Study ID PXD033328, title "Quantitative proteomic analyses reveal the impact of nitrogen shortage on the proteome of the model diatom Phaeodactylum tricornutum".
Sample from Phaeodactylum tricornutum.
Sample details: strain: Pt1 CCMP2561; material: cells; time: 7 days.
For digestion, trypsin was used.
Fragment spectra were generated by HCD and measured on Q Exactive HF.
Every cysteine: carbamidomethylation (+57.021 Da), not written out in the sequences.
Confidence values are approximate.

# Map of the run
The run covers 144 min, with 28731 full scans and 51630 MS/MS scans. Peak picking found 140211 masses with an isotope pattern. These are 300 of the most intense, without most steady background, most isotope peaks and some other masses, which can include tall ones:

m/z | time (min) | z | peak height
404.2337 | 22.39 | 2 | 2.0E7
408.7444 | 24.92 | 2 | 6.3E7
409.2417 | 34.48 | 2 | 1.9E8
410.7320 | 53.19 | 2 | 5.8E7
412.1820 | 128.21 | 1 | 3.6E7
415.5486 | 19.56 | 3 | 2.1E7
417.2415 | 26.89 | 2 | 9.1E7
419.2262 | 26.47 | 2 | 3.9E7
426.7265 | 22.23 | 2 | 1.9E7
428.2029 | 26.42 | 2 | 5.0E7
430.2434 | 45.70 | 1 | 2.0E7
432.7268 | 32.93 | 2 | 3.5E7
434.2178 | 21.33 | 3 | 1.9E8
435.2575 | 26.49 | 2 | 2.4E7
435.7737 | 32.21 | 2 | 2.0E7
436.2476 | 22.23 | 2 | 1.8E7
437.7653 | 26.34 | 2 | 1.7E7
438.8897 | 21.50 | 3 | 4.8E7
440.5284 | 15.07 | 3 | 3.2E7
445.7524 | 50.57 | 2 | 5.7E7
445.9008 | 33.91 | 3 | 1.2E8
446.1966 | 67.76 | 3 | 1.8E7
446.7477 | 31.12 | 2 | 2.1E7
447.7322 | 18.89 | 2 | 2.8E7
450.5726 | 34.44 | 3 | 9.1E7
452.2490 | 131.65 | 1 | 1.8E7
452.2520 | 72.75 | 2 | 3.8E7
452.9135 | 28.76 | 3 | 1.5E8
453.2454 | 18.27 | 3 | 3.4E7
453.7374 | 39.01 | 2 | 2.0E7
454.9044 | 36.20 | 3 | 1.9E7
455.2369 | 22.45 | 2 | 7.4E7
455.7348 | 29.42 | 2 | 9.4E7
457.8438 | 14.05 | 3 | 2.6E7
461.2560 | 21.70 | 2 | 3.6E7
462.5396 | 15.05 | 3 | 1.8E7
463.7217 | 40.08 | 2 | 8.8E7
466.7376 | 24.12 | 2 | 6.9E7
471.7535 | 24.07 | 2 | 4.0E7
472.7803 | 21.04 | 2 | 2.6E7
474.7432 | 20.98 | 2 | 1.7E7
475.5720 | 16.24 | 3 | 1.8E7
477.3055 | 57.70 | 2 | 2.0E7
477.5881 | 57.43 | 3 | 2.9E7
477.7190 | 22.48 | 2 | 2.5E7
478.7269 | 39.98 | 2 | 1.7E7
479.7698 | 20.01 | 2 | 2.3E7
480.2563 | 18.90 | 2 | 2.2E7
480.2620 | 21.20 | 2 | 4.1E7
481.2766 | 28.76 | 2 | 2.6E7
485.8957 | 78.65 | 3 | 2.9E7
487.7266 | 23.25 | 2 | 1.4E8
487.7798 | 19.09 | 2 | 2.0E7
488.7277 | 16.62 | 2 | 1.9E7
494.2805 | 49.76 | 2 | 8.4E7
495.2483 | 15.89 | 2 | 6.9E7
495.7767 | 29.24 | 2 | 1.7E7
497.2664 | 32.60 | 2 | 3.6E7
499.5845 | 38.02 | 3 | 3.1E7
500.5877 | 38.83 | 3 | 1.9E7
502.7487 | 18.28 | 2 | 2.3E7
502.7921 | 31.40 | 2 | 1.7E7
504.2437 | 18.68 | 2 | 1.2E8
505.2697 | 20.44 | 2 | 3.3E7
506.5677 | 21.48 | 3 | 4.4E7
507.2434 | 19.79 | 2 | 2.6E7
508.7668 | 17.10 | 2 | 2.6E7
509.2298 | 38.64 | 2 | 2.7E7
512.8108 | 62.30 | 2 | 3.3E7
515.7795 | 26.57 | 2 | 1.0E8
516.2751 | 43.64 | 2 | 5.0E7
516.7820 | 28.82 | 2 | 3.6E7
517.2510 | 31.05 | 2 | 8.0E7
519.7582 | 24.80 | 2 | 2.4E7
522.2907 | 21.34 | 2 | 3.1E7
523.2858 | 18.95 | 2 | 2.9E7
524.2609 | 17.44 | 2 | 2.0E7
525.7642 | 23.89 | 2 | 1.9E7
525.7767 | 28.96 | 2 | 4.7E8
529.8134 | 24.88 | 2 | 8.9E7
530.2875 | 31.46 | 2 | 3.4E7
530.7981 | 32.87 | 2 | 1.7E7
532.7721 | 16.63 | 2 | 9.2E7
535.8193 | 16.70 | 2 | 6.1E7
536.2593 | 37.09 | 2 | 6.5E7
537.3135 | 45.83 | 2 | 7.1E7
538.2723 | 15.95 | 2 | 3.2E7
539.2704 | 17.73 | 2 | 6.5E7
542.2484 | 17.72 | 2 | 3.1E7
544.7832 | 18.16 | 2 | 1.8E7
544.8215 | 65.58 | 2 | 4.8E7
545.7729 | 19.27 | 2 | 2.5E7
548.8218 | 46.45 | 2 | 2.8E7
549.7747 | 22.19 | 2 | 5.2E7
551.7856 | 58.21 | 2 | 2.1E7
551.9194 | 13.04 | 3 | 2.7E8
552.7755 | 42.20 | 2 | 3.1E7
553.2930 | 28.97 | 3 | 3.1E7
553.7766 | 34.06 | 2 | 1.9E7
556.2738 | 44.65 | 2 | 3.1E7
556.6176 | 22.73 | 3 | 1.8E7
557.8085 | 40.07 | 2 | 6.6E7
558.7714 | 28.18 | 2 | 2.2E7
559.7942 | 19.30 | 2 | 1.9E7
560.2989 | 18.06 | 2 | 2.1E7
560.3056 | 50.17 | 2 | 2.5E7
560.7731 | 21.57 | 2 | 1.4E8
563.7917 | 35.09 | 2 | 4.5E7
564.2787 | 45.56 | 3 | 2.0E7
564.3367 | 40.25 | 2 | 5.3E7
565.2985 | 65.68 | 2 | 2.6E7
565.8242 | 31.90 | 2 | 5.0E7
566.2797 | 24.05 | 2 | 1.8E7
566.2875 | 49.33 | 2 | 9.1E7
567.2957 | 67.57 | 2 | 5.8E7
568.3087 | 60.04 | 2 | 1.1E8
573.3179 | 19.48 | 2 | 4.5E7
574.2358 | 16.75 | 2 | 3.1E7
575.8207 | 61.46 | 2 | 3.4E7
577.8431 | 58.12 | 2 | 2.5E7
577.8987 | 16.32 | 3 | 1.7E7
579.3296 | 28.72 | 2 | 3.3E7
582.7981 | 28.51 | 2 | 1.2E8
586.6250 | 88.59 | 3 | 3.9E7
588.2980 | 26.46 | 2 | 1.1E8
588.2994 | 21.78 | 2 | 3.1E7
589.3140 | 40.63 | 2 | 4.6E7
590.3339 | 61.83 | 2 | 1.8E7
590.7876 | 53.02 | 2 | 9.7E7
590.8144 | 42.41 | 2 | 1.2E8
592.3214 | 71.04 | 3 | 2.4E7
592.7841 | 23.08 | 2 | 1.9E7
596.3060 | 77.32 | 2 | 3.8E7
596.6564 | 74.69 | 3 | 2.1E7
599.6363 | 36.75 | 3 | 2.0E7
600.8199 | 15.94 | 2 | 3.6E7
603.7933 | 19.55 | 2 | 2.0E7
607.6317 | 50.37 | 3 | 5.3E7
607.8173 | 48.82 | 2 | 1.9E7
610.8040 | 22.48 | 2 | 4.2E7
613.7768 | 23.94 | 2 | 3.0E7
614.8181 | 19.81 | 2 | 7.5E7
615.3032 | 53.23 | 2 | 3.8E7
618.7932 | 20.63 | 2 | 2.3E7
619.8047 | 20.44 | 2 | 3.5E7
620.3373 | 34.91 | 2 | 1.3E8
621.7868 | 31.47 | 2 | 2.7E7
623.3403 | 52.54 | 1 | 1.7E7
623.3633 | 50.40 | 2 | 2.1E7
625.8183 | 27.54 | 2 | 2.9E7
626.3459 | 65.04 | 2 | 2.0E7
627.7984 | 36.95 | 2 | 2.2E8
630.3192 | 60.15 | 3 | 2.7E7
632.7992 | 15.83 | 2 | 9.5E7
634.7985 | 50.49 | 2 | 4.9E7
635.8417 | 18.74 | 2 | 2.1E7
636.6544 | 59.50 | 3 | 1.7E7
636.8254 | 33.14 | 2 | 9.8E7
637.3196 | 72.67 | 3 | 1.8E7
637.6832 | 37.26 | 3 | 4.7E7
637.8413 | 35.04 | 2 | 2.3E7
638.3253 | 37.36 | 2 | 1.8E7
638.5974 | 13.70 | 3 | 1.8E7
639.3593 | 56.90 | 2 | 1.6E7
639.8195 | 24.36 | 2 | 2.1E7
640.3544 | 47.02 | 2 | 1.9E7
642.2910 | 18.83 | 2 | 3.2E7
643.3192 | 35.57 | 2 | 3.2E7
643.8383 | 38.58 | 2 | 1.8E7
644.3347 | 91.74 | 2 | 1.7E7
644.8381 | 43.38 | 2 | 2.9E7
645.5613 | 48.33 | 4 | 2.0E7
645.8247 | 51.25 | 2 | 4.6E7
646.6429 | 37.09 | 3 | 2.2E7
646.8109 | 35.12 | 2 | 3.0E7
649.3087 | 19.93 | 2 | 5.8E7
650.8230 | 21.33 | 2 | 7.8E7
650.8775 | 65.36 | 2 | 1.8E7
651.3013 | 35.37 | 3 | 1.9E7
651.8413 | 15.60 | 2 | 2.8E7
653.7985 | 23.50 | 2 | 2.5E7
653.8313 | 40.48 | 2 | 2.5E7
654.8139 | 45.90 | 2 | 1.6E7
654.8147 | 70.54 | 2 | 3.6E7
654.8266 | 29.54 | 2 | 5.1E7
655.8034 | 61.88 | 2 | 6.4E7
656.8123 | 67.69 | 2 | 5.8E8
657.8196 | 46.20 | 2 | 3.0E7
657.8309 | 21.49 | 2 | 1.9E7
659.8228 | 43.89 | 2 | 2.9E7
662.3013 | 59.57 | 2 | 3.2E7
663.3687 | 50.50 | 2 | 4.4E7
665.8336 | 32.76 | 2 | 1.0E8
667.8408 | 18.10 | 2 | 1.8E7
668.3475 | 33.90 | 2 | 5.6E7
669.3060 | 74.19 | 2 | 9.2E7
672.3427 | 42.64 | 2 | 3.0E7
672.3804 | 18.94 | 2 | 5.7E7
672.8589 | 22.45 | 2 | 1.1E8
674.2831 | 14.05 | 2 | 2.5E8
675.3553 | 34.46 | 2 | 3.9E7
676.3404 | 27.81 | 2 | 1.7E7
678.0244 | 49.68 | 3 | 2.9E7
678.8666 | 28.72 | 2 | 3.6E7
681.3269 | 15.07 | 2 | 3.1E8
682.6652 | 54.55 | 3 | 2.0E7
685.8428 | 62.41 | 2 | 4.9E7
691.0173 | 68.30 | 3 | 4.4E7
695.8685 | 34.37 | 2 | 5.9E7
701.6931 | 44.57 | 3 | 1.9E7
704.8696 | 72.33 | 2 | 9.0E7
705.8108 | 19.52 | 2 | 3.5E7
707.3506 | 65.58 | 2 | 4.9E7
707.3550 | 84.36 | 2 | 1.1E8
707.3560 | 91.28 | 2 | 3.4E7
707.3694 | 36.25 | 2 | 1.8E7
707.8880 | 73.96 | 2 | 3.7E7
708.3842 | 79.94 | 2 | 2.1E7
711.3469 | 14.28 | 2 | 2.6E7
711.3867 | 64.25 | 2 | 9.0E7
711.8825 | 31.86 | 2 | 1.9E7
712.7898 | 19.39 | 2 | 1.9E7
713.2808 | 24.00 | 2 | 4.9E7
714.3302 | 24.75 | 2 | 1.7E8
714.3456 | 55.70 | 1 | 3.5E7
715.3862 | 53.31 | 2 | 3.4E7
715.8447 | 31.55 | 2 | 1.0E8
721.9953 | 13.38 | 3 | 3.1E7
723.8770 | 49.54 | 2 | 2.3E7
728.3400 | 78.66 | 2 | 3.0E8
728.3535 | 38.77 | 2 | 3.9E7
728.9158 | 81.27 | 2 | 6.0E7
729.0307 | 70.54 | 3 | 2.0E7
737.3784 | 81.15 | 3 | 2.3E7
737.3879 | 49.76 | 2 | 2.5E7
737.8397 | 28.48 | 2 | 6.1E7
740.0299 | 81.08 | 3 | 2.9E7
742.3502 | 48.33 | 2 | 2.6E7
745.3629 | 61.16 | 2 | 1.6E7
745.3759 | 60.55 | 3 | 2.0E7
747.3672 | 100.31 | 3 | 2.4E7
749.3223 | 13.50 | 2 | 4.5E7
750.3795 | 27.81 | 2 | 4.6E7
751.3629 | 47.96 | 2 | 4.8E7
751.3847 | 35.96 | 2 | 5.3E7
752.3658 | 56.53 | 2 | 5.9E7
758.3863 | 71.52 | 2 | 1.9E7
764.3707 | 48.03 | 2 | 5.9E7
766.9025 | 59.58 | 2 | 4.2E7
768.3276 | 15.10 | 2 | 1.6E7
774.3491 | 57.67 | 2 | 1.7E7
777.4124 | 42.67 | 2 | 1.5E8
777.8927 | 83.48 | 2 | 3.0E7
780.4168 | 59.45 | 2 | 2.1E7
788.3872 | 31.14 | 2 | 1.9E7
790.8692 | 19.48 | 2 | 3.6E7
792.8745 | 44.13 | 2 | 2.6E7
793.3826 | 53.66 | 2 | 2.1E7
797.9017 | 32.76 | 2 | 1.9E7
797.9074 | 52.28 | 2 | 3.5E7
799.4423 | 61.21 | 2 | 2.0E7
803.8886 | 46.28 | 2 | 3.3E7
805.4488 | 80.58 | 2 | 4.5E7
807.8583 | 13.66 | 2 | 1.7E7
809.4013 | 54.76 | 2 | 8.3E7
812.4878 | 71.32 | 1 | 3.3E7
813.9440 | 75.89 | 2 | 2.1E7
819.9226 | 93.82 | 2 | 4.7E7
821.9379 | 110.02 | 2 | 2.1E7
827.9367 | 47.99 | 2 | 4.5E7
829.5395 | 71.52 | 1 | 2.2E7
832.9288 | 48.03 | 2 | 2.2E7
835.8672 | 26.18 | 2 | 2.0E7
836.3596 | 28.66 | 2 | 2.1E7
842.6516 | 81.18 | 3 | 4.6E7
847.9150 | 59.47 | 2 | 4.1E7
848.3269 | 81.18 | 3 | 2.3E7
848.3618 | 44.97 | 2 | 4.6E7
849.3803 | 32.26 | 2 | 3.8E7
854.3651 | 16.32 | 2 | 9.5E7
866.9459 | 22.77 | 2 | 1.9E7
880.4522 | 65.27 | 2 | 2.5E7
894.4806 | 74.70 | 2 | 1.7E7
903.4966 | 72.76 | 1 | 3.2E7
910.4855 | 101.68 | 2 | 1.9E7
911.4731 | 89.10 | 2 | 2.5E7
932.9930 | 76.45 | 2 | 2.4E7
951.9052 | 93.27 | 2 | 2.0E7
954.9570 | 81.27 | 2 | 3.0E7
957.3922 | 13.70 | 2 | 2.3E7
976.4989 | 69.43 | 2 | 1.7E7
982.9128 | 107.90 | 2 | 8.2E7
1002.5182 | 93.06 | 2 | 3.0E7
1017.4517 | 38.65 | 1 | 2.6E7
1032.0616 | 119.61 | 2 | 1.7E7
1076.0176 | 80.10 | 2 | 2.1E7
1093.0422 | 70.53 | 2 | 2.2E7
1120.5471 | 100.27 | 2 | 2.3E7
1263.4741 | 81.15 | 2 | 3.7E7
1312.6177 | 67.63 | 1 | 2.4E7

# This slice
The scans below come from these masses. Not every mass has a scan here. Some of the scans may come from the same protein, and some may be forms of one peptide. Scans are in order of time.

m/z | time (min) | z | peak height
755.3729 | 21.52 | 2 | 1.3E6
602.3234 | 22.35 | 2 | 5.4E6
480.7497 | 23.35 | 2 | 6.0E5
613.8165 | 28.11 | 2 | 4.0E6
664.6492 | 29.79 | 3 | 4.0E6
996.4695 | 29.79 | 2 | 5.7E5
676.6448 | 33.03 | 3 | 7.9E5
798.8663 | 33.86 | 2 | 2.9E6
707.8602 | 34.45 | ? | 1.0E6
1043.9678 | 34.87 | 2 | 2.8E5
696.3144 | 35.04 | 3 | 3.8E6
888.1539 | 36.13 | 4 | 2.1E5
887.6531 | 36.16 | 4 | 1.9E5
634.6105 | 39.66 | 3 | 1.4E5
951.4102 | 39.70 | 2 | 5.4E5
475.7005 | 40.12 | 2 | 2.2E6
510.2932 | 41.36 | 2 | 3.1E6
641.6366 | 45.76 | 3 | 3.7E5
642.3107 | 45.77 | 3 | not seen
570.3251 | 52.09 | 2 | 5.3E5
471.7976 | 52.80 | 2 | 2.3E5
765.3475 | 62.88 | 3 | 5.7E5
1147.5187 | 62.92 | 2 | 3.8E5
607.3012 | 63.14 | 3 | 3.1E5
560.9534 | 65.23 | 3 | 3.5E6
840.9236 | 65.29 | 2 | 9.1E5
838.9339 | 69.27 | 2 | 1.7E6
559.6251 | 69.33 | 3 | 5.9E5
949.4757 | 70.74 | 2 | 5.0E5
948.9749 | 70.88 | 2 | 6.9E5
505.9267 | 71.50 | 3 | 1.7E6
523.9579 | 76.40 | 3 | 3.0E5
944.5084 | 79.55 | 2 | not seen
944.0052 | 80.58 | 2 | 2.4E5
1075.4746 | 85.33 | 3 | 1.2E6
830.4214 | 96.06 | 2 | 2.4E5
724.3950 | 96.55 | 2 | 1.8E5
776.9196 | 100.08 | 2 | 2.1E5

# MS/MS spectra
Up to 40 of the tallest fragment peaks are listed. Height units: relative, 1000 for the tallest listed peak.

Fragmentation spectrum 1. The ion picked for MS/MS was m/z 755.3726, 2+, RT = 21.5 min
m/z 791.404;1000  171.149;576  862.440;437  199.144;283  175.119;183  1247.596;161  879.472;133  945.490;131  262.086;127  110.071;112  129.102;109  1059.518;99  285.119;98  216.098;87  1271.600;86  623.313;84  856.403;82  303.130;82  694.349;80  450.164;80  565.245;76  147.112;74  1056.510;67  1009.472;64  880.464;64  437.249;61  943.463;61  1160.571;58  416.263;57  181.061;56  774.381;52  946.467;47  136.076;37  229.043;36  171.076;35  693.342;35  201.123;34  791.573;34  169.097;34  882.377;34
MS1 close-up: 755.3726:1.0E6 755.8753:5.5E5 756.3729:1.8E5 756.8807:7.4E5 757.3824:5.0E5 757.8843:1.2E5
Fragment ions: y1 at 175.119, y3 at 437.249, y5 at 623.313, y6 at 694.349, y7 at 791.404, y8 at 862.440, y9 at 1009.472, b2 at 199.144, y7-NH3 at 774.381, y10-CH4SO at 1059.518, y11-CH4SO at 1160.571, y12-CH4SO at 1247.596, a2 at 171.149, int AP at 169.097, int TN at 216.098, int NM[Oxidation] at 262.086, int STN-H2O at 285.119, int STN at 303.130, int STNM[Oxidation] at 450.164, Imm-Y at 136.076
Proposed peptide: VVSTNM[Oxidation]APAGEVYR
Certainty: confident, 99%
Not ruled out: nothing close
Source protein: Uncharacterized protein (PHATRDRAFT_bd1699, B7S470)

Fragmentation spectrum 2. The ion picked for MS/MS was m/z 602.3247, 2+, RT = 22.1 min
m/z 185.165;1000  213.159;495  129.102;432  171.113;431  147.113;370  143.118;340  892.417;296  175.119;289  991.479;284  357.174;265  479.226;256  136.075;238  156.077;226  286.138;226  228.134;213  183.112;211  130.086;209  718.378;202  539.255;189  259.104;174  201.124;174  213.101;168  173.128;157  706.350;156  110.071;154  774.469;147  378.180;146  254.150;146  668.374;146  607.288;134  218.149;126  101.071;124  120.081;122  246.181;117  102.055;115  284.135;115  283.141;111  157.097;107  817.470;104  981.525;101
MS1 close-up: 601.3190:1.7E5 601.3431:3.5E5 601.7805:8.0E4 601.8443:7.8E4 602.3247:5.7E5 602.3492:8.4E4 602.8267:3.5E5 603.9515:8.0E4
Fragment ions: y1 at 147.113, y2 at 218.149, y3 at 378.180, y4 at 479.226, y5 at 607.288, y6 at 706.350, y8 at 892.417, y9 at 991.479, b2 at 213.159, y1-H2O at 129.102, y1-NH3 at 130.086, y2-NH3 at 201.124, a2 at 185.165, int VG at 157.097, int VQ at 228.134, int VGE at 286.138, int EVQ at 357.174, Imm-Q at 101.071, Imm-E at 102.055
Proposed peptide: VIVGEVQTCAK
Certainty: confident, 99%
Not ruled out: nothing close
Source protein: J domain-containing protein (PHATRDRAFT_38015, B7G4P7)

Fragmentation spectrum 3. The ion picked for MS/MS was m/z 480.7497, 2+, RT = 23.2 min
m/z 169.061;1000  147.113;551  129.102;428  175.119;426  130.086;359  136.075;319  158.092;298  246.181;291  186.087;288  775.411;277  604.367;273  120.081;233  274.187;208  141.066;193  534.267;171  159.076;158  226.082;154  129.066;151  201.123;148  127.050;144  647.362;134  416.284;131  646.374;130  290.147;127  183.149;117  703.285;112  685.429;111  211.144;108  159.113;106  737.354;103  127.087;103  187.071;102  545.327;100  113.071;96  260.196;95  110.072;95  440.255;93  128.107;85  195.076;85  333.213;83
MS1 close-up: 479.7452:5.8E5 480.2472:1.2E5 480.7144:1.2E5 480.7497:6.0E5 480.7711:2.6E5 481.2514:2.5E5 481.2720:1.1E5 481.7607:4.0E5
Fragment ions: y1 at 175.119, y2 at 274.187, y4 at 534.267, y7 at 775.411, b2 at 186.087, b2-NH3 at 169.061, b3-NH3 at 226.082, a2 at 158.092
Proposed peptide: GQGAIMEVR
Certainty: confident, 99%
Not ruled out: nothing close
Source protein: J domain-containing protein (PHATRDRAFT_38015, B7G4P7)

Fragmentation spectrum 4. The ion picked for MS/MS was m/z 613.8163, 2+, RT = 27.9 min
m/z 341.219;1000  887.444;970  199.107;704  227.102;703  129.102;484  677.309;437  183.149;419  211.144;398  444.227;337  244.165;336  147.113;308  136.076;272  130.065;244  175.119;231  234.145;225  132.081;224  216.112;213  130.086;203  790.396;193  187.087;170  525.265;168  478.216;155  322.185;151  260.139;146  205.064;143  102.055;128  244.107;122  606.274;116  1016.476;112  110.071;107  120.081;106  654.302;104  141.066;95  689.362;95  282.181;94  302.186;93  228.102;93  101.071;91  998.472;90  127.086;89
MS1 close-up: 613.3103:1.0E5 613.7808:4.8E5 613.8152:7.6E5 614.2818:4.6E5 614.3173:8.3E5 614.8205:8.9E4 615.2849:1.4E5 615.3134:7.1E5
Fragment ions: y1 at 147.113, y2 at 234.145, y4 at 478.216, y5 at 606.274, y6 at 677.309, y7 at 790.396, y8 at 887.444, y8++ at 444.227, b2 at 211.144, y1-H2O at 129.102, y1-NH3 at 130.086, y9-H2O at 998.472, a2 at 183.149, int PLA at 282.181, int PLAQD at 525.265, Imm-Q at 101.071, Imm-E at 102.055
Proposed peptide: IPEPLAQDESK
Certainty: confident, 99%
Not ruled out: nothing close
Source protein: Uncharacterized protein (PHATRDRAFT_bd1699, B7S470)

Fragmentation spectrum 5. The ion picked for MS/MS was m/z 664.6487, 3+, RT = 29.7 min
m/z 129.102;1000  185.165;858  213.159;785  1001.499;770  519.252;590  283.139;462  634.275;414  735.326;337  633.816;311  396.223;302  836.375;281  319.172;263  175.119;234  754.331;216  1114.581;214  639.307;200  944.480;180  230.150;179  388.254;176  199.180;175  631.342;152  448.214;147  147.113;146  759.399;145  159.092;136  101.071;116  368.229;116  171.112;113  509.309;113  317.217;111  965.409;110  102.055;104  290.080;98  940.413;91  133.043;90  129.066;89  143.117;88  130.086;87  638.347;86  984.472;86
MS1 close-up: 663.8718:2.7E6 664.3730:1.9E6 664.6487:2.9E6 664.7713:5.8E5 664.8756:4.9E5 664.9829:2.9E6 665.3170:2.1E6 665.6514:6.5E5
Fragment ions: y1 at 175.119, y3 at 319.172, y4 at 448.214, y5 at 519.252, y6 at 634.275, y7 at 735.326, y8 at 836.375, y9 at 965.409, b2 at 230.150, int PGQ at 283.139, int PGQI at 396.223, int PGQII at 509.309, int PGQIIE at 638.347, Imm-Q at 101.071, Imm-E at 102.055, Imm-C(cam) at 133.043
Proposed peptide: TKPGQIIECETTDAESGR
Certainty: confident, 99%
Not ruled out: nothing close
Source protein: J domain-containing protein (PHATRDRAFT_38015, B7G4P7)

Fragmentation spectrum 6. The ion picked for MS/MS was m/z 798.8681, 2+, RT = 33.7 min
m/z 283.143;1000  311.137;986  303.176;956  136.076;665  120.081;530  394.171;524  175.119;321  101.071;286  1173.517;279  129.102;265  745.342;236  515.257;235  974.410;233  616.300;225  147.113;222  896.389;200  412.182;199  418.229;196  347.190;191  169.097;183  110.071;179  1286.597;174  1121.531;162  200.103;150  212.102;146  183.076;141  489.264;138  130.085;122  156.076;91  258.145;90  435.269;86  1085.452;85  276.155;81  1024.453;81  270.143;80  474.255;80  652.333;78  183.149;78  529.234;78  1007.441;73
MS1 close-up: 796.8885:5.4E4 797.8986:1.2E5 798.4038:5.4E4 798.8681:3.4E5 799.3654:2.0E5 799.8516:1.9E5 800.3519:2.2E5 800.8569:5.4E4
Fragment ions: y1 at 175.119, y2 at 303.176, y4 at 515.257, y5 at 616.300, y6 at 745.342, y8 at 974.410, y10 at 1173.517, y11 at 1286.597, b2 at 311.137, y9-NH3 at 1085.452, a2 at 283.143, int AQ at 200.103, Imm-Q at 101.071, Imm-F at 120.081, Imm-Y at 136.076
Proposed peptide: FYLAQNDETPDQR
Certainty: confident, 99%
Not ruled out: nothing close
Source protein: Uncharacterized protein (PHATRDRAFT_bd1699, B7S470)

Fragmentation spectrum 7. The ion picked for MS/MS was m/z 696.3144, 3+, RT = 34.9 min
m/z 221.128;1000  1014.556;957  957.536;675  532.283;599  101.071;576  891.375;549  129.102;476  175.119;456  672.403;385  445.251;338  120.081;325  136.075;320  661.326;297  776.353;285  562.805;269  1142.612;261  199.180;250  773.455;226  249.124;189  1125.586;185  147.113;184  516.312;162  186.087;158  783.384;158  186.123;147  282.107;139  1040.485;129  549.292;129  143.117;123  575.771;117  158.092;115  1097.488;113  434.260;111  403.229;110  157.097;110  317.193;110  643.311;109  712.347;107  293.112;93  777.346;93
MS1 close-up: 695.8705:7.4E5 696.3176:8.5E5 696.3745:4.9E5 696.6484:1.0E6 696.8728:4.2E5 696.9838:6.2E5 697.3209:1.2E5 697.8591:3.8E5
Fragment ions: y1 at 175.119, y3 at 317.193, y5 at 445.251, y6 at 532.283, y7 at 661.326, y8 at 776.353, y9 at 891.375, b2 at 186.123, b10 at 1097.488, y1-NH3 at 158.092, y7-H2O at 643.311, Imm-Q at 101.071, Imm-Y at 136.075
Proposed peptide: GKYDQYGLDGVDDESGAAAR
Certainty: confident, 99%
Not ruled out: nothing close
Source protein: J domain-containing protein (PHATRDRAFT_38015, B7G4P7)

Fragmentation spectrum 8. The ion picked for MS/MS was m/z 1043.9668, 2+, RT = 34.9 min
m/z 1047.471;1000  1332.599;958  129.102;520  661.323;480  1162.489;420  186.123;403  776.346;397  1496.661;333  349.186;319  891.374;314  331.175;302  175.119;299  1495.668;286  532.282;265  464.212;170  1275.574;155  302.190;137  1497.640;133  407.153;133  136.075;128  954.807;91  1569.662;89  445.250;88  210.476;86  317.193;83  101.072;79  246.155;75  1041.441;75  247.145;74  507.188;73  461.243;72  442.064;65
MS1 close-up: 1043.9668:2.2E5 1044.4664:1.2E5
Same neutral mass as scan 7, at another charge and at about the same time. Recurring here: that scan's b2, y1, y3, y5, y6, y7, y8 and y9.
Fragment ions: y1 at 175.119, y2 at 246.155, y3 at 317.193, y5 at 445.250, y6 at 532.282, y7 at 661.323, y8 at 776.346, y9 at 891.374, y11 at 1047.471, y12 at 1162.489, y13 at 1275.574, y14 at 1332.599, y15 at 1495.668, b2 at 186.123, b3 at 349.186, b4 at 464.212, b3-H2O at 331.175, int YDQ at 407.153, Imm-Y at 136.075, y15 isotope at 1496.661
Proposed peptide: GKYDQYGLDGVDDESGAAAR
Certainty: confident, 99%
Not ruled out: nothing close
Source protein: J domain-containing protein (PHATRDRAFT_38015, B7G4P7)

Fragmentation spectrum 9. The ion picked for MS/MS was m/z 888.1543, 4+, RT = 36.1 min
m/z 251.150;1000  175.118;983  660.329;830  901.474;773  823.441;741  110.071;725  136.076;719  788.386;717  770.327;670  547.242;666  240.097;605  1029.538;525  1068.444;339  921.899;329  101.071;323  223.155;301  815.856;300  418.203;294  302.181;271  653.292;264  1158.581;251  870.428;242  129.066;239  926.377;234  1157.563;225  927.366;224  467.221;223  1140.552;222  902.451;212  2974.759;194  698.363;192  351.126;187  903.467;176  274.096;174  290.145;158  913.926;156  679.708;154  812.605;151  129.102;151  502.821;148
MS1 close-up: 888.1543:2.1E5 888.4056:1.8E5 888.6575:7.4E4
Fragment ions: y1 at 175.118, y2 at 290.145, y3 at 418.203, y4 at 547.242, y5 at 660.329, y6 at 788.386, y7 at 901.474, y8 at 1029.538, b2 at 251.150, b4 at 467.221, b6 at 653.292, b9 at 926.377, b17++ at 815.856, b19++ at 921.899, y9-NH3 at 1140.552, y11-H2O++ at 698.363, a2 at 223.155, Imm-Q at 101.071, Imm-H at 110.071, Imm-Y at 136.076
Proposed peptide: HLTDGESADSPSGHPAAPDYEQQQQLQLEQDR at M+2
Certainty: likely, 70%
Not ruled out: HLTDGESADSPSGHPAAPDYEQQQ[Deamidated]QLQLEQDR at M+1 [unlikely, 10%]
Source protein: t-SNARE coiled-coil homology domain-containing protein (PHATRDRAFT_45881, B7FZ14)

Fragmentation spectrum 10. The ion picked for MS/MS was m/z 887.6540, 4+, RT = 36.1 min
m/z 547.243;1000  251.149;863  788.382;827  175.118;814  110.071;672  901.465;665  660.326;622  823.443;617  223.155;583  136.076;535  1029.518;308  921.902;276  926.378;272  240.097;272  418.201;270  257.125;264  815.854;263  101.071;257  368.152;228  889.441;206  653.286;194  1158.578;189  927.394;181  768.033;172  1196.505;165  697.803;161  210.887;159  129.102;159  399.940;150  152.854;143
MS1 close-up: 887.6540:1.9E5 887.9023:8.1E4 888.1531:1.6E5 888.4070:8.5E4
Fragment ions: y1 at 175.118, y3 at 418.201, y4 at 547.243, y5 at 660.326, y6 at 788.382, y7 at 901.465, y8 at 1029.518, b2 at 251.149, b6 at 653.286, b9 at 926.378, b17++ at 815.854, b19++ at 921.902, a2 at 223.155, int QQ at 257.125, Imm-Q at 101.071, Imm-H at 110.071, Imm-Y at 136.076
Proposed peptide: HLTDGESADSPSGHPAAPDYEQQQQLQLEQDR
Certainty: probable, 90%
Not ruled out: nothing close
Source protein: t-SNARE coiled-coil homology domain-containing protein (PHATRDRAFT_45881, B7FZ14)

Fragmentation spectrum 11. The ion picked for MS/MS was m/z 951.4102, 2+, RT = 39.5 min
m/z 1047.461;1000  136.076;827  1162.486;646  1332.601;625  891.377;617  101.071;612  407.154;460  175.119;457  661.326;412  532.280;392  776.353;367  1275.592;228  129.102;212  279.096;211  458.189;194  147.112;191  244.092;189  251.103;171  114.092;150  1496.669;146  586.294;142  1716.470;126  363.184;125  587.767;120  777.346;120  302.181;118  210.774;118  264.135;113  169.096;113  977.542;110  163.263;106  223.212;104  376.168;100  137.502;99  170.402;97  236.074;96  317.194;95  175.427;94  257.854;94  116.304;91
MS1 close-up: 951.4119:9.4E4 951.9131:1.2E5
Relative to scan 8, this peptide measures about 185.11 Da lighter. The peaks in common include that scan's y6, y7, y8, y9, y11, y12, y13 and y14. Moved by the same mass: that scan's b4 to 279.096 (b2 here).
Fragment ions: y1 at 175.119, y3 at 317.194, y6 at 532.280, y7 at 661.326, y8 at 776.353, y9 at 891.377, y11 at 1047.461, y12 at 1162.486, y13 at 1275.592, y14 at 1332.601, b2 at 279.096, b3 at 407.154, a2 at 251.103, int DQ at 244.092, Imm-Q at 101.071, Imm-Y at 136.076
Proposed peptide: YDQYGLDGVDDESGAAAR
Certainty: confident, 99%
Not ruled out: nothing close
Source protein: J domain-containing protein (PHATRDRAFT_38015, B7G4P7)

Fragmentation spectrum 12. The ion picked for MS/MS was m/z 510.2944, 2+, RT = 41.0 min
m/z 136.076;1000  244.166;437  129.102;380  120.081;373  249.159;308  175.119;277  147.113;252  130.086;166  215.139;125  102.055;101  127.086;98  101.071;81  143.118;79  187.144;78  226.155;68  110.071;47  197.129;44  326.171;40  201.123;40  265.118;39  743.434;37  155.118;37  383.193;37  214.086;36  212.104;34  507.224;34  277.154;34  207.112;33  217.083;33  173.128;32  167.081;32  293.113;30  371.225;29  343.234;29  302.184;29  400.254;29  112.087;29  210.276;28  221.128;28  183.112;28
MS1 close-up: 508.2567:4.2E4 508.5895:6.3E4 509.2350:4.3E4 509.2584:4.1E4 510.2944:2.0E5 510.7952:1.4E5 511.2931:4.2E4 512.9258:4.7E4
Fragment ions: y1 at 147.113, y2 at 244.166, y3 at 343.234, y4 at 400.254, y7 at 743.434, b2 at 277.154, y1-H2O at 129.102, y1-NH3 at 130.086, y2-H2O at 226.155, a2 at 249.159, int TL-CO at 187.144, int VP at 197.129, int TL at 215.139, int YE-CO at 265.118, int YE at 293.113, Imm-E at 102.055, Imm-Y at 136.076
Proposed peptide: LYETLGVPK
Certainty: confident, 98%
Not ruled out: nothing close
Source protein: J domain-containing protein (PHATRDRAFT_38015, B7G4P7)

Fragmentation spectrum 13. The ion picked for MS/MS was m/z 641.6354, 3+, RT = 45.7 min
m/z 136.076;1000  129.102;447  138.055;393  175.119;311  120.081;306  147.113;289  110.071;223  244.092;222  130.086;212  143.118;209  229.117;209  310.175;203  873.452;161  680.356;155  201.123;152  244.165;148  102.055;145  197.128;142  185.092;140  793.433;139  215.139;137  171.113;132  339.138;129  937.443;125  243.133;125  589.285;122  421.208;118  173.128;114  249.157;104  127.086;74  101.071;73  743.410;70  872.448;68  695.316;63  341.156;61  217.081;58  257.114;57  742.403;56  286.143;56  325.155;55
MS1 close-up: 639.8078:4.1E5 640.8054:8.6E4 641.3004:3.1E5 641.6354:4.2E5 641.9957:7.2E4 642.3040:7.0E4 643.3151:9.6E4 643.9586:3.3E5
Fragment ions: y1 at 147.113, y2 at 310.175, y5 at 680.356, y6 at 793.433, b3 at 339.138, y1-H2O at 129.102, y1-NH3 at 130.086, y3-NH3 at 421.208, Imm-Q at 101.071, Imm-E at 102.055, Imm-H at 110.071, Imm-Y at 136.076
Proposed peptide: SNHPGGTAYDELELQYK at M+1
Certainty: probable, 90%
Not ruled out: nothing close
Source protein: t-SNARE coiled-coil homology domain-containing protein (PHATRDRAFT_45881, B7FZ14)

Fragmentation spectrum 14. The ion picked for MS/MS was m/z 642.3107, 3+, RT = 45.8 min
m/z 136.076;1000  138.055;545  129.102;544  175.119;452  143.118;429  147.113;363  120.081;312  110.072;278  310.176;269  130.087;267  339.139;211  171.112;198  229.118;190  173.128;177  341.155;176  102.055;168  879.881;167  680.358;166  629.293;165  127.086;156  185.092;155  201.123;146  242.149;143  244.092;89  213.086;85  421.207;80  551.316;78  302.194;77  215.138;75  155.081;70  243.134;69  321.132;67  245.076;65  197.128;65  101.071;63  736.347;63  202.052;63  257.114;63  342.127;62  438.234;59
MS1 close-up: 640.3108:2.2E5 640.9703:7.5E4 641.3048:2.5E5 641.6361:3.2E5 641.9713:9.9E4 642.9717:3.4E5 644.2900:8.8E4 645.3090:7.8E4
Fragment ions: y1 at 147.113, y2 at 310.176, y3 at 438.234, y4 at 551.316, y5 at 680.358, b3 at 339.139, y1-H2O at 129.102, y1-NH3 at 130.087, y3-NH3 at 421.207, b3-H2O at 321.132, b16-NH3++ at 879.881, Imm-Q at 101.071, Imm-E at 102.055, Imm-H at 110.072, Imm-Y at 136.076
Proposed peptide: SNHPGGTAYDELELQYK at M+3
Certainty: probable, 90%
Not ruled out: nothing close
Source protein: t-SNARE coiled-coil homology domain-containing protein (PHATRDRAFT_45881, B7FZ14)

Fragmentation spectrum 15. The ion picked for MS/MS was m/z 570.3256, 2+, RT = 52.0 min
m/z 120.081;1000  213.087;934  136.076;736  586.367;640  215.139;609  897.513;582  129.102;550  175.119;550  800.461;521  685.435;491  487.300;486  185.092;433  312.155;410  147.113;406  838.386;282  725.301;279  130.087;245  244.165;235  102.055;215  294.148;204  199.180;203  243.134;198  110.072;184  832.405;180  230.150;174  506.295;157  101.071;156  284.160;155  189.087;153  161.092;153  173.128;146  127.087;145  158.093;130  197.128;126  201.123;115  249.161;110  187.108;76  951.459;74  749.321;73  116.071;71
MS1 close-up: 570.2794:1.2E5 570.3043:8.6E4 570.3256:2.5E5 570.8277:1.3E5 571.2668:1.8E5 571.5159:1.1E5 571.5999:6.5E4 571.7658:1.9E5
Fragment ions: y1 at 175.119, y4 at 487.300, y5 at 586.367, y6 at 685.435, y7 at 800.461, y8 at 897.513, b2 at 243.134, y1-NH3 at 158.093, a2 at 215.139, int PDV at 312.155, Imm-Q at 101.071, Imm-E at 102.055
Proposed peptide: LEPDVVAQLR
Certainty: confident, 99%
Not ruled out: nothing close
Source protein: J domain-containing protein (PHATRDRAFT_38015, B7G4P7)

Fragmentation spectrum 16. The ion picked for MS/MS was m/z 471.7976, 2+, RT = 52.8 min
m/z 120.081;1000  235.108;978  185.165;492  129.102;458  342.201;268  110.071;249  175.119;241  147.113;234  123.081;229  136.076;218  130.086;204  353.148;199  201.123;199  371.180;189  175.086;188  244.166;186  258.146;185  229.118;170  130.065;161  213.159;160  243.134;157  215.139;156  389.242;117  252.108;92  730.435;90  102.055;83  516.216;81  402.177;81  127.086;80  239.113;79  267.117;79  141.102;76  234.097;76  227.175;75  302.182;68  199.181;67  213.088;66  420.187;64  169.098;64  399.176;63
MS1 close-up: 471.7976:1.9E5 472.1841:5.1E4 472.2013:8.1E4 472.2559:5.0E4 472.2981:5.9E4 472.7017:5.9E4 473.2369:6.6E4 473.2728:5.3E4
Fragment ions: y1 at 147.113, y3 at 389.242, y6 at 730.435, b2 at 213.159, b3 at 342.201, y1-H2O at 129.102, y1-NH3 at 130.086, y2-H2O at 258.146, a2 at 185.165, Imm-E at 102.055
Proposed peptide: VLEVLIEK
Certainty: possible, 40%
Not ruled out: nothing close
Source protein: J domain-containing protein (PHATRDRAFT_38015, B7G4P7), if the peptide is right

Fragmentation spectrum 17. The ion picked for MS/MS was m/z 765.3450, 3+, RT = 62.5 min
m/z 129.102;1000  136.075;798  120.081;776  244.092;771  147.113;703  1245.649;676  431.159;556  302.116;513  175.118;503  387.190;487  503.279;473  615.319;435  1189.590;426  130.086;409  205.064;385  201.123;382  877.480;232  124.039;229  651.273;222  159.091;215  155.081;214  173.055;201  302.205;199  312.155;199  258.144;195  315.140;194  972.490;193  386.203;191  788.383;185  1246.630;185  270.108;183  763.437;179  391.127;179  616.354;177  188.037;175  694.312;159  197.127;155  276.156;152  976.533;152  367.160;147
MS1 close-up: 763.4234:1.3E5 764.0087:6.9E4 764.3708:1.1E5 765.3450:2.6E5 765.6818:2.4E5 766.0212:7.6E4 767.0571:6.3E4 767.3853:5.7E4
Fragment ions: y1 at 147.113, y2 at 276.156, y4 at 503.279, y6 at 763.437, y7 at 877.480, y8 at 976.533, y11 at 1245.649, b2 at 205.064, b4 at 391.127, y1-H2O at 129.102, y1-NH3 at 130.086, y2-H2O at 258.144, y3-H2O at 386.203, y3-NH3 at 387.190, int PGD at 270.108, int PGM[Oxidation] at 302.116, int PGM[Oxidation]E at 431.159, Imm-F at 120.081
Proposed peptide: GM[Oxidation]ADEVPGM[Oxidation]EPGDVNFIVQEK
Certainty: probable, 90%
Not ruled out: nothing close
Source protein: J domain-containing protein (PHATRDRAFT_38015, B7G4P7)

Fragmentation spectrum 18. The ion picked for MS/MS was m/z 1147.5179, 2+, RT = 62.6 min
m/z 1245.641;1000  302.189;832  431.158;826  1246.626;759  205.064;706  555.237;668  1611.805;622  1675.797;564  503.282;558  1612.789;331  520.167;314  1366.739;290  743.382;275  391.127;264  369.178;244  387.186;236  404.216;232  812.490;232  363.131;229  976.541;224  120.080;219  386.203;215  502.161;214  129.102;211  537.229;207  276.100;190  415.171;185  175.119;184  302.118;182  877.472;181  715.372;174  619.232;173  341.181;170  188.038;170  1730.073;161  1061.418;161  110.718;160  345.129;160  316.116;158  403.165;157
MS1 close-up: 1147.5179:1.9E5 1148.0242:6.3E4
Same neutral mass as scan 17, in a different charge state and at about the same time. The peaks in common include that scan's b2, b4, y4, y7, y8 and y11.
Fragment ions: y3 at 404.216, y4 at 503.282, y7 at 877.472, y8 at 976.541, y11 at 1245.641, y15 at 1675.797, b2 at 205.064, b3 at 276.100, b4 at 391.127, b5 at 520.167, b6 at 619.232, y1-H2O at 129.102, y3-H2O at 386.203, y3-NH3 at 387.186, b5-H2O at 502.161, b6-CH4SO at 555.237, a4 at 363.131, int PGM[Oxidation] at 302.118, int PGDV at 369.178, int PGM[Oxidation]E at 431.158, Imm-F at 120.080
Proposed peptide: GM[Oxidation]ADEVPGM[Oxidation]EPGDVNFIVQEK
Certainty: confident, 99%
Not ruled out: nothing close
Source protein: J domain-containing protein (PHATRDRAFT_38015, B7G4P7)

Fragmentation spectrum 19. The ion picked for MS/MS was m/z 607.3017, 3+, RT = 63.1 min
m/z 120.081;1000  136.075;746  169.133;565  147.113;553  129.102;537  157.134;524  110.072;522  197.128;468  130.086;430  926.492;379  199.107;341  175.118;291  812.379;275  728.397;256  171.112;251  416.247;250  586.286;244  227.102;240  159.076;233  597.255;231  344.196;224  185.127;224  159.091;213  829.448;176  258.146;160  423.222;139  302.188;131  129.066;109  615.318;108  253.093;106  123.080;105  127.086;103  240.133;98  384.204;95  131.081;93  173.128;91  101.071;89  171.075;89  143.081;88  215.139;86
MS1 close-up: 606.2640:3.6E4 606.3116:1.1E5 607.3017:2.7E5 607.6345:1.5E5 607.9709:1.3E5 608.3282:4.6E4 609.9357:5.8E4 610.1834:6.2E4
Fragment ions: y1 at 147.113, y3 at 423.222, y4 at 586.286, y6 at 812.379, y9++ at 597.255, b2 at 185.127, y1-H2O at 129.102, y1-NH3 at 130.086, y2-H2O at 258.146, a2 at 157.134, int PV-CO at 169.133, int PV at 197.128, int EP-CO at 199.107, int EP at 227.102, int HD at 253.093, int PVF at 344.196, int FVH at 384.204, Imm-H at 110.072, Imm-F at 120.081, Imm-Y at 136.075
Proposed peptide: LAPVFVHDEPEYFEK
Certainty: probable, 90%
Not ruled out: nothing close
Source protein: Uncharacterized protein (PTTT1_LOCUS11962, A0A8J9T1M3)

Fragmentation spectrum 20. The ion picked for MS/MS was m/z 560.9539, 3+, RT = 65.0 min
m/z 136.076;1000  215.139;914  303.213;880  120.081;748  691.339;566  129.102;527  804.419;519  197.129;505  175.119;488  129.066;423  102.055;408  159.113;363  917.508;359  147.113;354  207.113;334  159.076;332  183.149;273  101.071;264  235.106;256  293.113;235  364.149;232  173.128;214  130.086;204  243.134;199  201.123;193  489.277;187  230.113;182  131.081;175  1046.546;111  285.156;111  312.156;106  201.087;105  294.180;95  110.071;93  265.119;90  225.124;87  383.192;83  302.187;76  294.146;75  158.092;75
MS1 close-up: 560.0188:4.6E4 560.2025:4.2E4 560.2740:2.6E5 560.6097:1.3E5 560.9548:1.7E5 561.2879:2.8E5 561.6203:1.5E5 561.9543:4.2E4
Fragment ions: y1 at 175.119, y2 at 303.213, y4 at 489.277, y6 at 691.339, y7 at 804.419, y8 at 917.508, y9 at 1046.546, b2 at 243.134, y1-NH3 at 158.092, y5-NH3++ at 294.146, b2-H2O at 225.124, b3-H2O at 312.156, b4-H2O at 383.192, a1 at 102.055, a2 at 215.139, int SA-CO at 131.081, int SA at 159.076, int IS-CO at 173.128, int IS at 201.123, int AY-CO at 207.113, int SAA at 230.113, int AY at 235.106, int YE-CO at 265.119, int YE at 293.113, int AYE at 364.149, Imm-Y at 136.076
Proposed peptide: EISAAYEILSDADKR
Certainty: confident, 99%
Not ruled out: nothing close
Source protein: J domain-containing protein (PHATRDRAFT_38015, B7G4P7)

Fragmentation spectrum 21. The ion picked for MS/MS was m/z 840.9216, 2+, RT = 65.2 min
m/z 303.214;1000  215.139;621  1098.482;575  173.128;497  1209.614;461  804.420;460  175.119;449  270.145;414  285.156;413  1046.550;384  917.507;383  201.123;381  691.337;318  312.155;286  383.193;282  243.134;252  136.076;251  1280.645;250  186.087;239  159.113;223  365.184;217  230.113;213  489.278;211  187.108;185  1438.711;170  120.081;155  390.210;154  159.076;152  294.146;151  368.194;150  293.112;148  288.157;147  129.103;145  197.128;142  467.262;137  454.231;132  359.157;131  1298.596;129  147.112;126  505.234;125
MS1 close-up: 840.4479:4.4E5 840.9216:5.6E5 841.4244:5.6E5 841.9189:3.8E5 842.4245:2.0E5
Same neutral mass as scan 20, at another charge and at about the same time. Recurring here: that scan's b2, y1, y2, y4, y6, y7, y8 and y9.
Fragment ions: y1 at 175.119, y2 at 303.214, y4 at 489.278, y6 at 691.337, y7 at 804.420, y8 at 917.507, y9 at 1046.550, y10 at 1209.614, y11 at 1280.645, y13 at 1438.711, b2 at 243.134, b3-H2O at 312.155, b4-H2O at 383.193, b5-H2O at 454.231, a2 at 215.139, int SA at 159.076, int IS-CO at 173.128, int IS at 201.123, int SAA at 230.113, int YE at 293.112, Imm-Y at 136.076
Proposed peptide: EISAAYEILSDADKR
Certainty: confident, 99%
Not ruled out: nothing close
Source protein: J domain-containing protein (PHATRDRAFT_38015, B7G4P7)

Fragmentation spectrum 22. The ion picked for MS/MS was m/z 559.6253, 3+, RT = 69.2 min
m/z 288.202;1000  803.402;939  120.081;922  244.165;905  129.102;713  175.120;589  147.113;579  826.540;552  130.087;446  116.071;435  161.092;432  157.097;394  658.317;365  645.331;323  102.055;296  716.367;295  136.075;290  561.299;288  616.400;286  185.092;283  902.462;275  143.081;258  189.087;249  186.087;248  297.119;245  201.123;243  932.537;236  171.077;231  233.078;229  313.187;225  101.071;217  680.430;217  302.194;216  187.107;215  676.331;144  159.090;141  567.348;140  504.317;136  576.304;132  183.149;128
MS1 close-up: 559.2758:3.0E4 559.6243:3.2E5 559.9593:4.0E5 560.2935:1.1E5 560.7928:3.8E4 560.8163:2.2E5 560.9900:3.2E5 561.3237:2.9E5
Fragment ions: y1 at 175.120, y2 at 288.202, y5 at 645.331, y6 at 716.367, y7 at 803.402, y8 at 902.462, b3 at 313.187, b5 at 561.299, b6 at 676.331, b6-H2O at 658.317, a1 at 101.071, Imm-F at 120.081
Proposed peptide: QALFTDVVSANQDIR
Certainty: confident, 99%
Not ruled out: nothing close
Source protein: Uncharacterized protein (PHATRDRAFT_bd1699, B7S470)

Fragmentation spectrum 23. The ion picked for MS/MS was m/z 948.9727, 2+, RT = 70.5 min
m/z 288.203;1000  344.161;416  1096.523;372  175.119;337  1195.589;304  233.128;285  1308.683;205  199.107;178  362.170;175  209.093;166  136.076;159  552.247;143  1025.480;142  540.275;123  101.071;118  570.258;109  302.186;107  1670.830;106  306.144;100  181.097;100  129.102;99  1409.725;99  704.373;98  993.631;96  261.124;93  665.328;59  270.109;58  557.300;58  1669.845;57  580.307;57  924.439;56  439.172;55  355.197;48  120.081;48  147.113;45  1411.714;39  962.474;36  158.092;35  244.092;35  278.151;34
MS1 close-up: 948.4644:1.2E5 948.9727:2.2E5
Fragment ions: y1 at 175.119, y2 at 288.203, y4 at 580.307, y7 at 924.439, y8 at 1025.480, y9 at 1096.523, y10 at 1195.589, y11 at 1308.683, y12 at 1409.725, y14 at 1669.845, y1-NH3 at 158.092, b2-H2O at 209.093, b3-H2O at 306.144, b5-H2O at 570.258, a2 at 199.107, int PY-CO at 233.128, int NE at 244.092, int PY at 261.124, int PYT-H2O at 344.161, int PYT at 362.170, Imm-Y at 136.076
Proposed peptide: EPPYTLVATTNEYEIR at M+1
Certainty: confident, 99%
Not ruled out: nothing close
Source protein: Uncharacterized protein (PHATRDRAFT_bd1699, B7S470)

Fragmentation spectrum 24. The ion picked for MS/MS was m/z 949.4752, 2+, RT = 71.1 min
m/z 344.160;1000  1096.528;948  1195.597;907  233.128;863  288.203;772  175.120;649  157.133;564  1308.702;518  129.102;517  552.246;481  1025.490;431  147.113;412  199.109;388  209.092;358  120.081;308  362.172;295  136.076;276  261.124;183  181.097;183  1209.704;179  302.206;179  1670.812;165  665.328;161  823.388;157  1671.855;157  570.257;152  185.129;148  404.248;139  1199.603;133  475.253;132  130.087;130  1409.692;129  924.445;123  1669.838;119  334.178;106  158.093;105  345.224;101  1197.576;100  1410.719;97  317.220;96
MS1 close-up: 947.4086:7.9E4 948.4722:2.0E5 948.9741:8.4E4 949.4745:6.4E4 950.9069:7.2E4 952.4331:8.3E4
Fragment ions: y1 at 175.120, y2 at 288.203, y6 at 823.388, y7 at 924.445, y8 at 1025.490, y9 at 1096.528, y10 at 1195.597, y14 at 1669.838, y1-NH3 at 158.093, b2-H2O at 209.092, b5-H2O at 570.257, a2 at 199.109, int PY-CO at 233.128, int PY at 261.124, int PYT-H2O at 344.160, int PYT at 362.172, int PYTL at 475.253, Imm-Y at 136.076
Proposed peptide: EPPYTLVATTNEYEIR at M+2
Certainty: confident, 99%
Not ruled out: nothing close
Source protein: Uncharacterized protein (PHATRDRAFT_bd1699, B7S470)

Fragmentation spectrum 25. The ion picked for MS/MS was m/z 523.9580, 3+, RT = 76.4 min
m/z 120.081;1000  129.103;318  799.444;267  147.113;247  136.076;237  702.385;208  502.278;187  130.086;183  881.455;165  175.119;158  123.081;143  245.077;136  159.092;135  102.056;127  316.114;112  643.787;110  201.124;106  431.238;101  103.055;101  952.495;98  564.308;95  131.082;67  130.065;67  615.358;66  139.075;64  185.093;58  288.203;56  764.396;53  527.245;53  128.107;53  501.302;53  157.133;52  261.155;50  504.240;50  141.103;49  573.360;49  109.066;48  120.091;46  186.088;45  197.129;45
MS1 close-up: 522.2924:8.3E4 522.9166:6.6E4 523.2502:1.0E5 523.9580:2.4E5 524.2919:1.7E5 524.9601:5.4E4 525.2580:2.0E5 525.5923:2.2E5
Fragment ions: y1 at 175.119, y4 at 431.238, y5 at 502.278, y6 at 615.358, y7 at 702.385, y8 at 799.444, b5-H2O at 527.245
Proposed peptide: QLSTDILPSLAANAR
Certainty: probable, 90%
Not ruled out: nothing close
Source protein: Uncharacterized protein (PHATRDRAFT_bd1699, B7S470)

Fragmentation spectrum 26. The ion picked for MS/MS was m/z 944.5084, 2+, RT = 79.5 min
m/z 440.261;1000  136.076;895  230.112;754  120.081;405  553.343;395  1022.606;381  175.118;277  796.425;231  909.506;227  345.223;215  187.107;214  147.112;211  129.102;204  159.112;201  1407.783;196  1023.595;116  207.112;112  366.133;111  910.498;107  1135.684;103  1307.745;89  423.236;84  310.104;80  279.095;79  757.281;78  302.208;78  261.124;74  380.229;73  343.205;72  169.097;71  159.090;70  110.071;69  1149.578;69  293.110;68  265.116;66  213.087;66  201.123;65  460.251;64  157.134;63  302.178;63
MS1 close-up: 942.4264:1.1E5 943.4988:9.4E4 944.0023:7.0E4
Fragment ions: y1 at 175.118, y3 at 343.205, y4 at 440.261, y5 at 553.343, y7 at 796.425, y8 at 909.506, y9 at 1022.606, y10 at 1135.684, y13 at 1407.783, b2 at 187.107, y4-NH3 at 423.236, b2-H2O at 169.097, a2 at 159.112, int YE-CO at 265.116, int YE at 293.110, Imm-Y at 136.076
Proposed peptide: SVYETGNILIQDIPPAR at M+2
Certainty: confident, 99%
Not ruled out: nothing close
Source protein: Uncharacterized protein (PHATRDRAFT_bd1699, B7S470)

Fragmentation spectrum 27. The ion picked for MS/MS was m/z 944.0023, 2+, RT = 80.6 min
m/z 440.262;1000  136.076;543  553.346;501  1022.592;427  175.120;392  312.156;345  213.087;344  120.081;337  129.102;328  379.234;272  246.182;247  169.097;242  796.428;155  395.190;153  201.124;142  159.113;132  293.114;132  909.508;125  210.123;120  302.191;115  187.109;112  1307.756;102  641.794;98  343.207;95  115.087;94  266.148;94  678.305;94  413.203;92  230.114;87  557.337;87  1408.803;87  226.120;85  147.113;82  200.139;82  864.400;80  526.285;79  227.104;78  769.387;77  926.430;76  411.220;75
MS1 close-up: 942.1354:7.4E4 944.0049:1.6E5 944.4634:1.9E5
Fragment ions: y1 at 175.120, y3 at 343.207, y4 at 440.262, y5 at 553.346, y7 at 796.428, y8 at 909.508, y9 at 1022.592, b2 at 187.109, b8 at 864.400, b2-H2O at 169.097, a2 at 159.113, int PPA at 266.148, int YE at 293.114, int IPPA at 379.234, Imm-Y at 136.076
Proposed peptide: SVYETGNILIQDIPPAR at M+1
Certainty: confident, 98%
Not ruled out: nothing close
Source protein: Uncharacterized protein (PHATRDRAFT_bd1699, B7S470)

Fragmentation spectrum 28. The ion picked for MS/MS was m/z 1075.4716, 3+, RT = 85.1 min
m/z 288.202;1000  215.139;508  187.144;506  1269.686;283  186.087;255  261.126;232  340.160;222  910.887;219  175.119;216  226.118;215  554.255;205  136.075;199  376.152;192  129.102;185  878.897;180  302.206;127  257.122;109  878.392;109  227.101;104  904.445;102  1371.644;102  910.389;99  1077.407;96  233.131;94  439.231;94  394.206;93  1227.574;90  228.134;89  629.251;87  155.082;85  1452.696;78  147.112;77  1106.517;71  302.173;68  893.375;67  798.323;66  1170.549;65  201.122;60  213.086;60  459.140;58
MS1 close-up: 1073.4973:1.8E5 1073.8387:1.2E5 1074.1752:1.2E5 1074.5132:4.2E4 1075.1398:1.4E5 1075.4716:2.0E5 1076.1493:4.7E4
Fragment ions: y1 at 175.119, y2 at 288.202, y15++ at 910.389, b2 at 215.139, y10-CH4SO at 1170.549, y15-CH4SO++ at 878.392, a2 at 187.144, int PGA at 226.118, int PGAN at 340.160, int YDP at 376.152, int PGANV at 439.231, int PGANVD at 554.255, Imm-Y at 136.075, y15-CH4SO++ isotope at 878.897, y15++ isotope at 910.887
Proposed peptide: TLLPGANVDEDYDPEETEEHAM[Oxidation]EFADLR at M+2
Certainty: possible, 40%
Not ruled out: TLLPGAN[Deamidated]VDEDYDPEETEEHAM[Oxidation]EFADLR at M+1 [unlikely, 20%]
Source protein: J domain-containing protein (PHATRDRAFT_38015, B7G4P7), if the peptide is right

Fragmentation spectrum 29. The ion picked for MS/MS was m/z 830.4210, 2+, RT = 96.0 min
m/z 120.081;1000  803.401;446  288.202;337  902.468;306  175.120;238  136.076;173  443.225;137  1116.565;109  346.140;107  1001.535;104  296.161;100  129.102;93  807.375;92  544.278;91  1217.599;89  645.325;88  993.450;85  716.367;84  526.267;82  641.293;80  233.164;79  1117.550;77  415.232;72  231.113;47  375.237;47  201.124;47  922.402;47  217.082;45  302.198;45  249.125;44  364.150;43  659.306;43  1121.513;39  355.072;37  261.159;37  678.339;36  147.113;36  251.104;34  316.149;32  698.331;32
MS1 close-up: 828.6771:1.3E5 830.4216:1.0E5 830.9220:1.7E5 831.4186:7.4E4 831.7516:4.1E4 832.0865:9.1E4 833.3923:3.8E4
Compared with scan 22, this peptide measures about 17.03 Da lighter. Shared peaks include scan 22's y1, y2, y5, y6, y7 and y8. Moved by the same mass: that scan's b3 to 296.161, b5 to 544.278, b6 to 659.306.
Fragment ions: y1 at 175.120, y2 at 288.202, y5 at 645.325, y6 at 716.367, y7 at 803.401, y8 at 902.468, y9 at 1001.535, y10 at 1116.565, y11 at 1217.599, b3 at 296.161, b4 at 443.225, b5 at 544.278, b6 at 659.306, b5-H2O at 526.267, b6-H2O at 641.293, a4 at 415.232, int TD at 217.082, int FT-H2O at 231.113, int LF-CO at 233.164, int FT at 249.125, int LF at 261.159, int TDV at 316.149, int FTD-H2O at 346.140, int FTD at 364.150, Imm-F at 120.081
Proposed peptide: [Gln->pyro-Glu]-QALFTDVVSANQDIR
Certainty: confident, 99%
Not ruled out: nothing close
Source protein: Uncharacterized protein (PHATRDRAFT_bd1699, B7S470)

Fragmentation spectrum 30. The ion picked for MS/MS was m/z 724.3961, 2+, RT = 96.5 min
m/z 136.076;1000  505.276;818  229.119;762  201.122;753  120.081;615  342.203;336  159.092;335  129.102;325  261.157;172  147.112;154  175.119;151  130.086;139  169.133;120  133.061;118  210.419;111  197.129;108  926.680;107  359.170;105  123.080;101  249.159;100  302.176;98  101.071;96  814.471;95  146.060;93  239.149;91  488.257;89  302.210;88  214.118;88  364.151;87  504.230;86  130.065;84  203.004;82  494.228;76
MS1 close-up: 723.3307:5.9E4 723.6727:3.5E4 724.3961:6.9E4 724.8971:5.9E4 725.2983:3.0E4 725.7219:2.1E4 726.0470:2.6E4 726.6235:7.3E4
Fragment ions: y1 at 147.112, y2 at 261.157, y4 at 505.276, y7 at 814.471, b2 at 229.119, b3 at 342.203, y1-H2O at 129.102, y1-NH3 at 130.086, y4-NH3 at 488.257, a2 at 201.122, int PV-CO at 169.133, int PV at 197.129, int PFN at 359.170, Imm-F at 120.081, Imm-Y at 136.076
Proposed peptide: DLLYEPVLPFNK
Certainty: confident, 99%
Not ruled out: nothing close
Source protein: 3-beta hydroxysteroid dehydrogenase/isomerase domain-containing protein (PTTT1_LOCUS23443, A0A8J9X4Z7)

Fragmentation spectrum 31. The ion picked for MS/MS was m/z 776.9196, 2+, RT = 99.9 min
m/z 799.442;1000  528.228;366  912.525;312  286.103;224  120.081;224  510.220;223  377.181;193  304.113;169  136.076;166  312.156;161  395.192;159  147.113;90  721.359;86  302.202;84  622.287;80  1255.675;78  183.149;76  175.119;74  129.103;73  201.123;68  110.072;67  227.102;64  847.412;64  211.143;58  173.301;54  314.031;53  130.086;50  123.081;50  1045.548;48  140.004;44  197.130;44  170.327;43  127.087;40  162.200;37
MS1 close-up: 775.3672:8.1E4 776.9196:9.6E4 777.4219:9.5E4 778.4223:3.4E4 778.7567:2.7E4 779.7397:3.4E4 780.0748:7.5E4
Fragment ions: y1 at 175.119, y8 at 799.442, y9 at 912.525, b3 at 312.156, b5 at 528.228, b4-H2O at 395.192, b5-H2O at 510.220, a2 at 197.130, int LP-CO at 183.149, int LS at 201.123, int LP at 211.143, int STD-H2O at 286.103, int STD at 304.113
Proposed peptide: [Gln->pyro-Glu]-QLSTDILPSLAANAR
Certainty: probable, 90%
Not ruled out: nothing close
Source protein: Uncharacterized protein (PHATRDRAFT_bd1699, B7S470)

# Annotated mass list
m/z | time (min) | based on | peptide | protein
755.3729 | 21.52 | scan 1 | VVSTNM[Oxidation]APAGEVYR | Uncharacterized protein (B7S470)
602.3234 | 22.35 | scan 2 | VIVGEVQTCAK | J domain-containing protein (B7G4P7)
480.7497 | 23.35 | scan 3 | GQGAIMEVR | J domain-containing protein (B7G4P7)
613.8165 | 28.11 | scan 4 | IPEPLAQDESK | Uncharacterized protein (B7S470)
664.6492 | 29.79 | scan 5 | TKPGQIIECETTDAESGR | J domain-containing protein (B7G4P7)
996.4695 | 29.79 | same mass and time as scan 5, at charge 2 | TKPGQIIECETTDAESGR | J domain-containing protein (B7G4P7)
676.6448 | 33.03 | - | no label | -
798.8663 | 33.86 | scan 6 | FYLAQNDETPDQR | Uncharacterized protein (B7S470)
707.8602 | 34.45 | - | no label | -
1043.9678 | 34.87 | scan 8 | GKYDQYGLDGVDDESGAAAR | J domain-containing protein (B7G4P7)
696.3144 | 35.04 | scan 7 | GKYDQYGLDGVDDESGAAAR | J domain-containing protein (B7G4P7)
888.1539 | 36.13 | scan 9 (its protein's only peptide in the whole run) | HLTDGESADSPSGHPAAPDYEQQQQLQLEQDR at M+2 (uncertain) | t-SNARE coiled-coil homology domain-containing protein (B7FZ14) (rests on one peptide)
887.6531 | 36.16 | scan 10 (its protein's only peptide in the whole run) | HLTDGESADSPSGHPAAPDYEQQQQLQLEQDR | t-SNARE coiled-coil homology domain-containing protein (B7FZ14) (rests on one peptide)
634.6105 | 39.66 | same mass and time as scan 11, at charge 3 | YDQYGLDGVDDESGAAAR | J domain-containing protein (B7G4P7)
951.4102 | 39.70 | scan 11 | YDQYGLDGVDDESGAAAR | J domain-containing protein (B7G4P7)
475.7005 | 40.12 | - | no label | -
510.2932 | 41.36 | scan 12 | LYETLGVPK | J domain-containing protein (B7G4P7)
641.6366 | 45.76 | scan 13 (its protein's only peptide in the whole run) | SNHPGGTAYDELELQYK at M+1 | t-SNARE coiled-coil homology domain-containing protein (B7FZ14) (rests on one peptide)
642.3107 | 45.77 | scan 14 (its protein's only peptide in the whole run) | SNHPGGTAYDELELQYK at M+3 | t-SNARE coiled-coil homology domain-containing protein (B7FZ14) (rests on one peptide)
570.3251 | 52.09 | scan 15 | LEPDVVAQLR | J domain-containing protein (B7G4P7)
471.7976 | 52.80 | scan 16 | VLEVLIEK (only a guess) | J domain-containing protein (B7G4P7), if the peptide is right
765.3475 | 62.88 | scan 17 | GM[Oxidation]ADEVPGM[Oxidation]EPGDVNFIVQEK | J domain-containing protein (B7G4P7)
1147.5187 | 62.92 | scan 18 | GM[Oxidation]ADEVPGM[Oxidation]EPGDVNFIVQEK | J domain-containing protein (B7G4P7)
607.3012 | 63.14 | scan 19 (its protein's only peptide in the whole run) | LAPVFVHDEPEYFEK | Uncharacterized protein (A0A8J9T1M3) (rests on one peptide)
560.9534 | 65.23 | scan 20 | EISAAYEILSDADKR | J domain-containing protein (B7G4P7)
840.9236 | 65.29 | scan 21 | EISAAYEILSDADKR | J domain-containing protein (B7G4P7)
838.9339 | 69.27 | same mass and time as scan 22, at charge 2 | QALFTDVVSANQDIR | Uncharacterized protein (B7S470)
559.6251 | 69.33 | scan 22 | QALFTDVVSANQDIR | Uncharacterized protein (B7S470)
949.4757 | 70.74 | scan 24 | EPPYTLVATTNEYEIR at M+2 | Uncharacterized protein (B7S470)
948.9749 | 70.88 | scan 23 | EPPYTLVATTNEYEIR at M+1 | Uncharacterized protein (B7S470)
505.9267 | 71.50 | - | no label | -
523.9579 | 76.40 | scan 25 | QLSTDILPSLAANAR | Uncharacterized protein (B7S470)
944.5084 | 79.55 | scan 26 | SVYETGNILIQDIPPAR at M+2 | Uncharacterized protein (B7S470)
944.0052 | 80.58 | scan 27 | SVYETGNILIQDIPPAR at M+1 | Uncharacterized protein (B7S470)
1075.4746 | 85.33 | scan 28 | TLLPGANVDEDYDPEETEEHAM[Oxidation]EFADLR at M+2 (only a guess) | J domain-containing protein (B7G4P7), if the peptide is right
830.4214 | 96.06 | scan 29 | [Gln->pyro-Glu]-QALFTDVVSANQDIR | Uncharacterized protein (B7S470)
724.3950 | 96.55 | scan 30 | DLLYEPVLPFNK | 3-beta hydroxysteroid dehydrogenase/isomerase domain-containing protein (A0A8J9X4Z7)
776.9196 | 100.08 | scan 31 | [Gln->pyro-Glu]-QLSTDILPSLAANAR | Uncharacterized protein (B7S470)

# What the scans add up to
- Scans 1, 4, 6, 22, 23, 24, 25, 26, 27, 29 and 31: 7 peptides of Uncharacterized protein (PHATRDRAFT_bd1699, B7S470). These scans cover residues 93-107, 140-154, 228-243, 250-263 and 306-346 of its 447 residues.
- Scans 2, 3, 5, 7, 8, 11, 12, 15, 17, 18, 20 and 21: 9 peptides of J domain-containing protein (PHATRDRAFT_38015, B7G4P7). These scans cover residues 16-24, 55-89, 141-151, 154-162, 213-233, 276-293 and 330-339 of its 398 residues. Scans 16 and 28 may belong here too.
- Scans 9, 10, 13 and 14: 2 peptides of t-SNARE coiled-coil homology domain-containing protein (PHATRDRAFT_45881, B7FZ14). These scans cover residues 69-85 and 172-203 of its 280 residues.